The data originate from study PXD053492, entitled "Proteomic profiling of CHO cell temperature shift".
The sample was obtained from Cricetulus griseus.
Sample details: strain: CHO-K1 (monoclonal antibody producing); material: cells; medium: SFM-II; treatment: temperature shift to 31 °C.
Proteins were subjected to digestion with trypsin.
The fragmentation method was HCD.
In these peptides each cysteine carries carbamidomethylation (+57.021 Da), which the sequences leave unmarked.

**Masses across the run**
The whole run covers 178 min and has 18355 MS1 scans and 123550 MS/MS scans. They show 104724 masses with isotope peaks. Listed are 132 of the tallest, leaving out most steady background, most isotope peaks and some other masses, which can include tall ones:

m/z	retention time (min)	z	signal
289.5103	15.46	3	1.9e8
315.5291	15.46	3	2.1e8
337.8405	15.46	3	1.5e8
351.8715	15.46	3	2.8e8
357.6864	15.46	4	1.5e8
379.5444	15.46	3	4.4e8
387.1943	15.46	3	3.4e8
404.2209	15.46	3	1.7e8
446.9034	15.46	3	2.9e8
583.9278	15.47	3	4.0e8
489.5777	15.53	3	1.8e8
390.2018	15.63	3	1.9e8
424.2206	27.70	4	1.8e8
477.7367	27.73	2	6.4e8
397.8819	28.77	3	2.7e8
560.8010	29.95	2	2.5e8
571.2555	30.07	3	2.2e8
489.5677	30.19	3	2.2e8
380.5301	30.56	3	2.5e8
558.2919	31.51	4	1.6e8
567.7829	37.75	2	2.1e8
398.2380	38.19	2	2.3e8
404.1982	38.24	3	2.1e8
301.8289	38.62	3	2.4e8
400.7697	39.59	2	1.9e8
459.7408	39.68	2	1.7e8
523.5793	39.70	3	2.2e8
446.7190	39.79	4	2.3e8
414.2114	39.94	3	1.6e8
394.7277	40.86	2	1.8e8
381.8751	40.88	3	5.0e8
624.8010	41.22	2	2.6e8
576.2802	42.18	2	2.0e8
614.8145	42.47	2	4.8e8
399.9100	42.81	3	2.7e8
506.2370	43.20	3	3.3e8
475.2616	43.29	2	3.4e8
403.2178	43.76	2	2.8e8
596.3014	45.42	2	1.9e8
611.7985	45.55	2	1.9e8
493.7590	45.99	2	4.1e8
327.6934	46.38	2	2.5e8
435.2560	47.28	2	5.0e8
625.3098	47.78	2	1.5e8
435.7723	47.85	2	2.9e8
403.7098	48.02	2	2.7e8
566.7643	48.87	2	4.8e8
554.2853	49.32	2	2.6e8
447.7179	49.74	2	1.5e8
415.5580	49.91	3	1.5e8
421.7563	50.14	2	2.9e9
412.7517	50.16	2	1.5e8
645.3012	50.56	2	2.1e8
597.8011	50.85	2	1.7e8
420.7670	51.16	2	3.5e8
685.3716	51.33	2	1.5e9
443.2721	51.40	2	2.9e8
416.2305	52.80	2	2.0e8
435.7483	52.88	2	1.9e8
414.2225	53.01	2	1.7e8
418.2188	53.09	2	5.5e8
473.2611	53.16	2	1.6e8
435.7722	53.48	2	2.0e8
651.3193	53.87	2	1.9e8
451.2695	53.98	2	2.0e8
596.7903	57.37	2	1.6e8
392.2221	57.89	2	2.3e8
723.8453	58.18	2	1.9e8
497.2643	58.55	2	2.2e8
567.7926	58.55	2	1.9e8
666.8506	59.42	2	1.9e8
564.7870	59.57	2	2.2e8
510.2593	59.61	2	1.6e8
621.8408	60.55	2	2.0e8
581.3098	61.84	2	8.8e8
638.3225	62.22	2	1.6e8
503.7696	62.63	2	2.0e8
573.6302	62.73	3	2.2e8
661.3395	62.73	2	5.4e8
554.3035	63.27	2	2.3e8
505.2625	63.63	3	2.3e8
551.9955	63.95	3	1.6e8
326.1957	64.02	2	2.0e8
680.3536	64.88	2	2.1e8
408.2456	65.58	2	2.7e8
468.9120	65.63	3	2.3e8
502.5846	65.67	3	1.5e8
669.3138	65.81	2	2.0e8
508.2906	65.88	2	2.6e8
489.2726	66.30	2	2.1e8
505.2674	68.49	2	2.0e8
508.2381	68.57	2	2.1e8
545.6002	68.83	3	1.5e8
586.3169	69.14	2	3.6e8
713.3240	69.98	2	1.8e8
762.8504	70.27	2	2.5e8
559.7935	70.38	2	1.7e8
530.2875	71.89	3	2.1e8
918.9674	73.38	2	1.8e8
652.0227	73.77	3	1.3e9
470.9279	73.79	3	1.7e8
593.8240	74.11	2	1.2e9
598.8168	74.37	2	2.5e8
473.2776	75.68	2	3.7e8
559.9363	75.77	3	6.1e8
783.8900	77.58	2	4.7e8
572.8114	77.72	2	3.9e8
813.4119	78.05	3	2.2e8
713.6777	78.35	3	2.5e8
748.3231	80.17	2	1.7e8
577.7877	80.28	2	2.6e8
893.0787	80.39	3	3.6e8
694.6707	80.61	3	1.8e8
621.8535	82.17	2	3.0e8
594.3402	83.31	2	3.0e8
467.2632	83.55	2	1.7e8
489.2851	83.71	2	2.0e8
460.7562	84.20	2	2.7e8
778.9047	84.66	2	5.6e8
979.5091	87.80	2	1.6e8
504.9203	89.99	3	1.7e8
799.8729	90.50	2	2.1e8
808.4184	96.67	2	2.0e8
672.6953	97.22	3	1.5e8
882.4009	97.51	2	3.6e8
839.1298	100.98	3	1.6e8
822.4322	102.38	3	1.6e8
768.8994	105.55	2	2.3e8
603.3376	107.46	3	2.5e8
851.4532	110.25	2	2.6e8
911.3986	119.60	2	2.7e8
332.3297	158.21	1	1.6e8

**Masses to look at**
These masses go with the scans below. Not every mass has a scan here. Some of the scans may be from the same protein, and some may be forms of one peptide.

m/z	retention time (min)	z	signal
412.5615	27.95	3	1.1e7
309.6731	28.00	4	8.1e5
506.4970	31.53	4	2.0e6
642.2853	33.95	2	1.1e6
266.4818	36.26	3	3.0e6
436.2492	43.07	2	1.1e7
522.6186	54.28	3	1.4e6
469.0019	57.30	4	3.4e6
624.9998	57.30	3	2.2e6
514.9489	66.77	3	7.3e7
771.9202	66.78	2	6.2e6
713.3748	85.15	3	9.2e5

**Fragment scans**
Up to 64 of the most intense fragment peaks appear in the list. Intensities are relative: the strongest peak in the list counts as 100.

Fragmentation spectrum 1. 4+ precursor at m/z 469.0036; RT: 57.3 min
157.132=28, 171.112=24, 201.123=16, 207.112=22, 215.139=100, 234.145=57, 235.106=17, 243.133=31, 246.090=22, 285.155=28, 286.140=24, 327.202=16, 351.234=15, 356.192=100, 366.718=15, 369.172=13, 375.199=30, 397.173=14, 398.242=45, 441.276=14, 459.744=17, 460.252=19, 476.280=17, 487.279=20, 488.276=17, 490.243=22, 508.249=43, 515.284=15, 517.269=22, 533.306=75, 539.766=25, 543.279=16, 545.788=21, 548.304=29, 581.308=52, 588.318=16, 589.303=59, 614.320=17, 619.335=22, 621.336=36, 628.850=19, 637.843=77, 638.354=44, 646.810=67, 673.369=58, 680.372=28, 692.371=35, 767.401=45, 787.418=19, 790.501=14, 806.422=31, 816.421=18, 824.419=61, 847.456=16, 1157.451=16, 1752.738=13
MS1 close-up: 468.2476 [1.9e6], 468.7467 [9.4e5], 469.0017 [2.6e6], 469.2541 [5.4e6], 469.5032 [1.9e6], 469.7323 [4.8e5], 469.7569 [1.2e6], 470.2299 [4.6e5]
Proposed sequence: LEGDLALADKDLAAKDSK (confidence 99%)
Source protein: Protein AHNAK2 isoform X2 (Ahnak2, A0A9J7FZR3)
Labelled peaks:
- 215.139: a2
- 637.843: y12++
- 673.369: y13++
- 234.145: y2
- 581.308: y11++
- 243.133: b2
- 548.304: y5
- 286.140: internal GDL
- 619.335: y6
- 545.788: y10++
- 787.418: y15++
- 628.850: y12-H2O++
- 488.276: y9++
- 847.456: y8
- 366.718: y7++
- 397.173: b4-H2O
Another precursor seems to contribute: LGSFGSITR, charge 2, m/z 469.26; its peaks: b2 171.112, y4 476.280, y5 533.306, y6 680.372, y7 767.401, y8 824.419

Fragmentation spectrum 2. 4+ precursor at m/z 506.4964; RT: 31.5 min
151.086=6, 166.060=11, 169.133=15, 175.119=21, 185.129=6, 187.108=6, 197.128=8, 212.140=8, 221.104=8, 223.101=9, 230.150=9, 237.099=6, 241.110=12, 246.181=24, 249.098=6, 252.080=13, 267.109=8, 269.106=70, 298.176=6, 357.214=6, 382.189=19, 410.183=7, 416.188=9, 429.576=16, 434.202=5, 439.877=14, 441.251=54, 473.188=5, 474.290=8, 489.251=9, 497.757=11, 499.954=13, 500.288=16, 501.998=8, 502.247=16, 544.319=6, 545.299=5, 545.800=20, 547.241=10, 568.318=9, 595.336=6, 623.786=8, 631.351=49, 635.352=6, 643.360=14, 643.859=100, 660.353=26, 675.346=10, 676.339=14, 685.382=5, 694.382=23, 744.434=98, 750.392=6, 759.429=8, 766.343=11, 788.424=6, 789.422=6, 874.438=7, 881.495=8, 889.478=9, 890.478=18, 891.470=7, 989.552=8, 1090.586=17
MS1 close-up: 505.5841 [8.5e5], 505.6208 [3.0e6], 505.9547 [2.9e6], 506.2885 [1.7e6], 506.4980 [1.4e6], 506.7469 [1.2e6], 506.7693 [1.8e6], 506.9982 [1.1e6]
Proposed sequence: EHSHSSLNKEDVGEVEVK (confidence 90%)
Source protein: Protein AHNAK2 isoform X2 (Ahnak2, A0A9J7FZR3)
Labelled peaks:
- 660.353: y6
- 246.181: y2
- 502.247: y9++
- 766.343: b14-H2O++
- 501.998: parent-H2O++++
- 623.786: b11-H2O++
- 474.290: y4
- 267.109: b2
- 759.429: y7
- 874.438: y8
- 357.214: y3-H2O
- 237.099: b4-H2O++
- 249.098: b2-H2O
- 473.188: b4-H2O
Another precursor seems to contribute: MHLSQIQR, charge 2, m/z 506.77; its peaks: y1 175.119, b2 269.106, b3 382.189, y4 544.319, y5 631.351, y6 744.434, y7 881.495

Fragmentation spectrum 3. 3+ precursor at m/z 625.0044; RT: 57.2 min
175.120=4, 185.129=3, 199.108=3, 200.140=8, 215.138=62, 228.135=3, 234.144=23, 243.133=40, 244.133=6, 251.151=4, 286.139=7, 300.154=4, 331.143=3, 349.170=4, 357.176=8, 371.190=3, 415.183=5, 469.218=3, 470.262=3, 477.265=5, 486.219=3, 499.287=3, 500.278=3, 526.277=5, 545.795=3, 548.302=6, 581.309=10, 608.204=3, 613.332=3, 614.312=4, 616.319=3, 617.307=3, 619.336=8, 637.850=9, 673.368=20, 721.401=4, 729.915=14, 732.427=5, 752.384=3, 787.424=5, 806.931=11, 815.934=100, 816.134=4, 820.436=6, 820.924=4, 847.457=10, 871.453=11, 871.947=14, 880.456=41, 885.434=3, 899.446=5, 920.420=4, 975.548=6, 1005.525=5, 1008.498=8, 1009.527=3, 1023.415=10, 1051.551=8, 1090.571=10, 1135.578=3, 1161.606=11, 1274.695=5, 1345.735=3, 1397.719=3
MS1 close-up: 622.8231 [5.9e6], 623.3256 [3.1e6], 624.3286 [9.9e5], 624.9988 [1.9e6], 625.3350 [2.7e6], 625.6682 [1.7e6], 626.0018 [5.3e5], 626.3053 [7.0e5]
The same neutral mass as scan 1, at another charge and at about the same time. Recurring here: scan 1's y5, y6, y8, y10++, y11++, y12++, y13++ and y15++.
Proposed sequence: LEGDLALADKDLAAKDSK (confidence 90%)
Source protein: Protein AHNAK2 isoform X2 (Ahnak2, A0A9J7FZR3)
Labelled peaks:
- 815.934: y16++
- 215.138: a2
- 880.456: y17++
- 243.133: b2
- 234.144: y2
- 673.368: y13++
- 871.947: y17-NH3++
- 729.915: y14++
- 1161.606: y11
- 806.931: y16-H2O++
- 871.453: y17-H2O++
- 1090.571: y10
- 581.309: y11++
- 847.457: y8
- 637.850: y12++
- 200.140: internal AK
- 619.336: y6
- 357.176: internal GDLA
- 286.139: internal GDL
- 820.436: b16++
- 548.302: y5
- 975.548: y9
- 415.183: b4
- 732.427: y7
- 787.424: y15++
- 1274.695: y12
- 477.265: y4
- 349.170: y3
- 300.154: b3
- 721.401: y14-NH3++
- 1345.735: y13
- 545.795: y10++
- 1009.527: b10-NH3
- 185.129: internal LA
- 371.190: internal ALAD

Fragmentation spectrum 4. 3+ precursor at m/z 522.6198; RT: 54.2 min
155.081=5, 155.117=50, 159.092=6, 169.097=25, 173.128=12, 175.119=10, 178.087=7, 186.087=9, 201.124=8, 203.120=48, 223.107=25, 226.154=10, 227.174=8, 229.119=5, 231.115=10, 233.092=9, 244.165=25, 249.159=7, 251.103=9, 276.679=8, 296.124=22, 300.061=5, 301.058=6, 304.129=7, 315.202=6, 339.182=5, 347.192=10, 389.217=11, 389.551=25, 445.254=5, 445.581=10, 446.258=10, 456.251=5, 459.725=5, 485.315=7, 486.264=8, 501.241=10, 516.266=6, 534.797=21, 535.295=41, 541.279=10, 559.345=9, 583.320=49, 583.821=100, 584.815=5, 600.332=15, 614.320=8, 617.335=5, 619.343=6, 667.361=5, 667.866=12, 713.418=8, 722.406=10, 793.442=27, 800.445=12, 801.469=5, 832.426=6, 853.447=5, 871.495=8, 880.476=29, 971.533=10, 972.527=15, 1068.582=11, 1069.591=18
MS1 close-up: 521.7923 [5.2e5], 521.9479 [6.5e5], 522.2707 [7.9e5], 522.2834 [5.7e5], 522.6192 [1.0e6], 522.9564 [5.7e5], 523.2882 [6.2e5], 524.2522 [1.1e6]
Proposed sequence: PGKPTVDASLDVAAPK (confidence 99%)
Source protein: Protein AHNAK2 isoform X2 (Ahnak2, A0A9J7FZR3)
Labelled peaks:
- 244.165: y2
- 600.332: y6
- 800.445: y8
- 541.279: b11++
- 226.154: y2-H2O
- 713.418: y7
- 871.495: y9
- 485.315: y5
- 315.202: y3
- 584.815: y12-H2O++
- 853.447: b9
- 339.182: b7-H2O++
- 155.081: b2
- 617.335: b13-H2O++

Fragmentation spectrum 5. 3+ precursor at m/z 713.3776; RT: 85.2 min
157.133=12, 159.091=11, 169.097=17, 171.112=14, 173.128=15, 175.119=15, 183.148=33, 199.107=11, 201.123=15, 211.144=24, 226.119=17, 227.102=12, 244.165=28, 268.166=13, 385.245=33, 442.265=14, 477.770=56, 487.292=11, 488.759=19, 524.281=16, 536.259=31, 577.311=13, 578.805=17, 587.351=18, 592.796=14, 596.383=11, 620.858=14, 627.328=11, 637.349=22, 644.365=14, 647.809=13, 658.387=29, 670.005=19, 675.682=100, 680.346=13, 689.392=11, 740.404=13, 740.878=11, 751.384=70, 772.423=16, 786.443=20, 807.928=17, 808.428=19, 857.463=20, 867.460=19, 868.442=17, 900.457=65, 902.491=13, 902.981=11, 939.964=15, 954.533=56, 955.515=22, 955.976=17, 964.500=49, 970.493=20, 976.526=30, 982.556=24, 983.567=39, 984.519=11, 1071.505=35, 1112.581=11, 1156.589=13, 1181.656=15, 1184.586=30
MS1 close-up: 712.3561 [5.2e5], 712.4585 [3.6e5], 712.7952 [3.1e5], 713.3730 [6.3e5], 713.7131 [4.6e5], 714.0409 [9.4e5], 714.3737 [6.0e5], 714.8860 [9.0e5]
Proposed sequence: LPQGQLPEGELPAQAAAGAGIK plus a sodium ion in place of a proton (+21.982 Da), site not determined (confidence 40%)
Source protein: Protein AHNAK2 isoform X2 (Ahnak2, A0A9J7FZR3), if the peptide is right
Labelled peaks:
- 675.682: y21+++
- 751.384: y16++
- 900.457: y19++
- 477.770: y11++
- 954.533: y11
- 964.500: y20++
- 1071.505: b10
- 183.148: a2
- 1184.586: b11
- 658.387: y8
- 211.144: b2
- 786.443: y9
- 808.428: y17++ isotope
- 587.351: y7
- 807.928: y17++
- 955.976: y20-NH3++
- 524.281: b5
- 1156.589: a11

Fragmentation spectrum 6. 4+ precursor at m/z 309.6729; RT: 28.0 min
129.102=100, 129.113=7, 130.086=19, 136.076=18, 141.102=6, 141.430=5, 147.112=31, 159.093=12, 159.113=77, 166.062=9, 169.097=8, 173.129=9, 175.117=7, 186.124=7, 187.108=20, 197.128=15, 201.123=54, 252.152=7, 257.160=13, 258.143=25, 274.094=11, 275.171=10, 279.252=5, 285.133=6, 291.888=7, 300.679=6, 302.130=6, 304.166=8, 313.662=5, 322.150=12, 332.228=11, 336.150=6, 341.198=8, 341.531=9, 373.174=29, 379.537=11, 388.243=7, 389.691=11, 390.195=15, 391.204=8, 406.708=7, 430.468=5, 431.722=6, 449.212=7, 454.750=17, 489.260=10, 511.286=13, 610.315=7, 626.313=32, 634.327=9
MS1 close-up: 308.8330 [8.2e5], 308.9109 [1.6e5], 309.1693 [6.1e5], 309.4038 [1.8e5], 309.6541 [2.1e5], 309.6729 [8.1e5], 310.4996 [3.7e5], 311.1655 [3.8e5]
Proposed sequence: VDLKGPHVDQK (confidence 99%)
Source protein: Protein AHNAK2 isoform X2 (Ahnak2, A0A9J7FZR3)
Labelled peaks:
- 129.102: y1-H2O
- 626.313: y5
- 147.112: y1
- 373.174: y3-NH3
- 258.143: y2-NH3
- 187.108: a2
- 130.086: y1-NH3
- 454.750: y8++
- 390.195: y3
- 511.286: y9++
- 257.160: b5++
- 379.537: y10+++
- 275.171: y2
- 489.260: y4
- 341.531: y9+++ isotope
- 341.198: y9+++
- 391.204: internal GPHV
- 449.212: internal PHVD
- 313.662: y5++

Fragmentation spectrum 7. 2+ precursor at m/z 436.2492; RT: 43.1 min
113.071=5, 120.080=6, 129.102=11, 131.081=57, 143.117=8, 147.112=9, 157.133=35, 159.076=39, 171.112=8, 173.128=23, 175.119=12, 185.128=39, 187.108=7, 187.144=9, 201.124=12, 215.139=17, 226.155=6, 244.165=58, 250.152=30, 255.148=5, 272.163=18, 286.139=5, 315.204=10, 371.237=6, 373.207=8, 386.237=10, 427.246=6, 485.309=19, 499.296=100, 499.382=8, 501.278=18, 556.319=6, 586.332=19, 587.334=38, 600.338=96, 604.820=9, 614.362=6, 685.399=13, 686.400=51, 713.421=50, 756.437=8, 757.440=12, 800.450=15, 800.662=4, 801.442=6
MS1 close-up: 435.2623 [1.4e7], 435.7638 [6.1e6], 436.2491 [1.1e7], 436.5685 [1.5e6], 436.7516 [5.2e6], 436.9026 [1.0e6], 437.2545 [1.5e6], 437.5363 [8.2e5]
Against scan 4, this peptide measures about 694.35 Da lighter. Shared peaks include scan 4's y2, y3, y5, y6, y7 and y8.
Proposed sequence: ASLDVAAPK (confidence 99%)
Source protein: Protein AHNAK2 isoform X2 (Ahnak2, A0A9J7FZR3)
Labelled peaks:
- 600.338: y6
- 244.165: y2
- 131.081: a2
- 713.421: y7
- 159.076: b2
- 173.128: internal SL-CO
- 485.309: y5
- 272.163: b3
- 800.450: y8
- 201.124: internal SL
- 129.102: y1-H2O
- 386.237: y4
- 315.204: y3
- 147.112: y1
- 171.112: internal VA
- 143.117: internal VA-CO
- 226.155: y2-H2O
- 427.246: parent-H2O++
- 286.139: internal DVA

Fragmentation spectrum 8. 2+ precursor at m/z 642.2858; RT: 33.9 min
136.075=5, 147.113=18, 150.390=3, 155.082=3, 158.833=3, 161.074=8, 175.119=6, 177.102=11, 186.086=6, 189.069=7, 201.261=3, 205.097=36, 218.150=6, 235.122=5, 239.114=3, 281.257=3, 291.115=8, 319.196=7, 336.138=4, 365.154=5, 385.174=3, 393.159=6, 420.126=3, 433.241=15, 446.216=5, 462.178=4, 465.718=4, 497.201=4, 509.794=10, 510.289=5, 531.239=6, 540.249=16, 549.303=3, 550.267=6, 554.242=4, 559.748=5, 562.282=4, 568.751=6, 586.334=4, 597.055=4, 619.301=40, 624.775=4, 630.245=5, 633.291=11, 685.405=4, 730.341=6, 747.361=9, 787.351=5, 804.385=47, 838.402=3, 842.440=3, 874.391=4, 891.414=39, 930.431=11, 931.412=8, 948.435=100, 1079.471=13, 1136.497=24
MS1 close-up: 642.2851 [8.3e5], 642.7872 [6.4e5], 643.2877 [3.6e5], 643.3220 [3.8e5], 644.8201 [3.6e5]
Proposed sequence: FGMGSGQGENTAK (confidence 99%)
Source protein: Protein AHNAK2 isoform X2 (Ahnak2, A0A9J7FZR3)
Labelled peaks:
- 948.435: y10
- 804.385: y8
- 619.301: y6
- 891.414: y9
- 205.097: b2
- 1136.497: y12
- 147.113: y1
- 540.249: y11++
- 433.241: y4
- 1079.471: y11
- 177.102: a2
- 930.431: y10-H2O
- 747.361: y7
- 931.412: y10-NH3
- 161.074: internal GM-CO
- 189.069: internal GM
- 319.196: y3
- 730.341: y7-NH3
- 531.239: y11-H2O++
- 568.751: y12++
- 218.150: y2
- 393.159: b4
- 186.086: internal GQ
- 559.748: y12-H2O++
- 787.351: y8-NH3
- 446.216: y9++
- 465.718: y10-H2O++
- 562.282: y5
- 336.138: b3
- 462.178: b5-H2O
- 874.391: y9-NH3

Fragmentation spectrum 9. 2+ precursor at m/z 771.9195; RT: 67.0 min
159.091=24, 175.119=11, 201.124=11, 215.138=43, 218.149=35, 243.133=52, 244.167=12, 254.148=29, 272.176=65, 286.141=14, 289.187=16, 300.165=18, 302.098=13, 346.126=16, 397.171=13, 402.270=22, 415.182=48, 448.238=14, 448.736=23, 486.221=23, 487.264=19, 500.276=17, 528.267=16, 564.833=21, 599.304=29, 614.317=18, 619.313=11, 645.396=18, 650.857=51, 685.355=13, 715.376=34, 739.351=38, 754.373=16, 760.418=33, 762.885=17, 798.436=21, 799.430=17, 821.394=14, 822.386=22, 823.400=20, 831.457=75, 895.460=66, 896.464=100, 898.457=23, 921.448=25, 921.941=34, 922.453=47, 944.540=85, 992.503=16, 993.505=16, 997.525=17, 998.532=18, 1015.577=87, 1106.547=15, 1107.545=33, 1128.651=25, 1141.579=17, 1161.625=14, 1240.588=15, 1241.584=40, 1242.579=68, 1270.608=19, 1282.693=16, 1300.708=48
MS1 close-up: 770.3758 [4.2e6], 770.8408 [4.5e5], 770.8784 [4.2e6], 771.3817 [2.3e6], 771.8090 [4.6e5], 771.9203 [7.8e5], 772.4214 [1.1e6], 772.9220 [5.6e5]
Against scan 3, this peptide measures about 330.17 Da lighter. Recurring here: scan 3's b2 and b4. Moved by the same mass: scan 3's y7 to 402.270 (y4 here), y9 to 645.396 (y6 here), y10 to 760.418 (y7 here), y11 to 831.457 (y8 here), y12 to 944.540 (y9 here).
Proposed sequence: LEGDLALADKDLAAK (confidence 99%)
Source protein: Protein AHNAK2 isoform X2 (Ahnak2, A0A9J7FZR3)
Labelled peaks:
- 1015.577: y10
- 944.540: y9
- 831.457: y8
- 243.133: b2
- 650.857: y13++
- 1300.708: y13
- 415.182: b4
- 215.138: a2
- 218.149: y2
- 715.376: y14++
- 760.418: y7
- 599.304: b6
- 1128.651: y11
- 898.457: b9
- 402.270: y4
- 564.833: y11++
- 645.396: y6
- 1141.579: b11
- 500.276: y5-NH3
- 1282.693: y13-H2O
- 289.187: y3
- 528.267: b5
- 286.141: internal GDL
- 302.098: internal EGD
- 397.171: b4-H2O
- 201.124: y2-NH3
- 619.313: b12-NH3++

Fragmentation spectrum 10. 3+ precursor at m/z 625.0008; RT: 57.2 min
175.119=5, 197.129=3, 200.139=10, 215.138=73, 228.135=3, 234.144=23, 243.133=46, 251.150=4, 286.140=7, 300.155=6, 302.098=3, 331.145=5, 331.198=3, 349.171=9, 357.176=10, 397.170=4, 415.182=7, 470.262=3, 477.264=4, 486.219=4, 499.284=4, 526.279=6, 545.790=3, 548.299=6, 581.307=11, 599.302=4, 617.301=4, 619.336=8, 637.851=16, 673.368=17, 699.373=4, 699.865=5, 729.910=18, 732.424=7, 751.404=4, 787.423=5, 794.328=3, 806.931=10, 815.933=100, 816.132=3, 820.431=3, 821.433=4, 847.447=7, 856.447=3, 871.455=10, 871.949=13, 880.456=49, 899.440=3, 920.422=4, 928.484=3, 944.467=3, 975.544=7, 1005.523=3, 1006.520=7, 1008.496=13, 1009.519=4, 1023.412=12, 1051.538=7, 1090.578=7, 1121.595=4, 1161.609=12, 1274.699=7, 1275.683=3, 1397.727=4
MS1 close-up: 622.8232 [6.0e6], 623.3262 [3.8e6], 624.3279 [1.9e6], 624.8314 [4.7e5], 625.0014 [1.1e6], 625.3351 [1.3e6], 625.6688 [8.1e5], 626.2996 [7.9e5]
The same neutral mass as scan 1, in a different charge state and at about the same time. The peaks in common include that scan's y5, y6, y8, y10++, y11++, y12++, y13++ and y15++.
Proposed sequence: LEGDLALADKDLAAKDSK (confidence 99%)
Source protein: Protein AHNAK2 isoform X2 (Ahnak2, A0A9J7FZR3)
Labelled peaks:
- 815.933: y16++
- 215.138: a2
- 880.456: y17++
- 243.133: b2
- 234.144: y2
- 729.910: y14++
- 673.368: y13++
- 637.851: y12++
- 871.949: y17-NH3++
- 1161.609: y11
- 581.307: y11++
- 871.455: y17-H2O++
- 806.931: y16-H2O++
- 357.176: internal GDLA
- 200.139: internal AK
- 349.171: y3
- 619.336: y6
- 847.447: y8
- 975.544: y9
- 732.424: y7
- 1090.578: y10
- 286.140: internal GDL
- 415.182: b4
- 1274.699: y12
- 548.299: y5
- 300.155: b3
- 787.423: y15++
- 477.264: y4
- 599.302: b6
- 397.170: b4-H2O
- 1009.519: b10-NH3
- 302.098: internal EGD
- 545.790: y10++
- 820.431: b16++

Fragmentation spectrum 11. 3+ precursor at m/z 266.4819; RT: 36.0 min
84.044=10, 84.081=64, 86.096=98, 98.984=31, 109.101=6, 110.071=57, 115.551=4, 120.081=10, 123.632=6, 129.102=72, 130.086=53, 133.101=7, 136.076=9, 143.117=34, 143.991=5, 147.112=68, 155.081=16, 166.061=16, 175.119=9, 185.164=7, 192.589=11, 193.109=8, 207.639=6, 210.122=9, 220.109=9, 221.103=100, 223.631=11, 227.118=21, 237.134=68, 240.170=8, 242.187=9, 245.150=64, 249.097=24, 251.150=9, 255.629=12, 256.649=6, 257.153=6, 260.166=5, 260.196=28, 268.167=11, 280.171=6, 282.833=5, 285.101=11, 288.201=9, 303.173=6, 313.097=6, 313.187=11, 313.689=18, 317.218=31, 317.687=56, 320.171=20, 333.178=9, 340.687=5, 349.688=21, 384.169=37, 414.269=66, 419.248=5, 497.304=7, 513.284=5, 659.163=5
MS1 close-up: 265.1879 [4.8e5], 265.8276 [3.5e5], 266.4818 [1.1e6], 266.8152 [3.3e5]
Proposed sequence: VHM(+15.99)PGLK (confidence 99%)
Source protein: Protein AHNAK2 isoform X2 (Ahnak2, A0A9J7FZR3)
Labelled peaks:
- 86.096: immonium L/I
- 129.102: y1-H2O
- 237.134: b2
- 147.112: y1
- 414.269: y4
- 245.150: parent-CH4SO+++
- 84.081: immonium K-NH3
- 110.071: immonium H
- 317.687: y6-CH4SO++
- 130.086: y1-NH3
- 384.169: b3
- 317.218: y3
- 260.196: y2
- 349.688: y6++
- 320.171: b3-CH4SO
- 155.081: internal PG
- 285.101: internal HM(+15.99)
- 192.589: b3++
- 268.167: internal PGL
- 242.187: y2-H2O
- 497.304: y5-CH4SO
- 207.639: y4++

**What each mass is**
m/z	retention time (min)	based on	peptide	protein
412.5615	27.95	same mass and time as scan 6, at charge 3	VDLKGPHVDQK	Ahnak2
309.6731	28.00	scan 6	VDLKGPHVDQK	Ahnak2
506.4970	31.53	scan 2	EHSHSSLNKEDVGEVEVK	Ahnak2
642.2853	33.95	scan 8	FGMGSGQGENTAK	Ahnak2
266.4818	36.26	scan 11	VHM(+15.99)PGLK	Ahnak2
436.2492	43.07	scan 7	ASLDVAAPK	Ahnak2
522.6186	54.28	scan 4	PGKPTVDASLDVAAPK	Ahnak2
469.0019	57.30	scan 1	LEGDLALADKDLAAKDSK	Ahnak2
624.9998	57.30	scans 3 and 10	LEGDLALADKDLAAKDSK	Ahnak2
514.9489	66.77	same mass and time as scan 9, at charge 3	LEGDLALADKDLAAK	Ahnak2
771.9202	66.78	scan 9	LEGDLALADKDLAAK	Ahnak2
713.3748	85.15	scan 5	LPQGQLPEGELPAQAAAGAGIK and a sodium ion in place of a proton (+21.982 Da), position not fixed by the fragments (only a guess)	Ahnak2, if the peptide is right

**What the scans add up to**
- Scans 1, 2, 3, 4, 6, 7, 8, 9, 10 and 11: 8 peptides of Protein AHNAK2 isoform X2 (Ahnak2, A0A9J7FZR3). These scans cover residues 324-336, 378-395, 776-793, 900-910, 1060-1066 and 1149-1164 of its 6223 residues. Scan 5 may belong here too.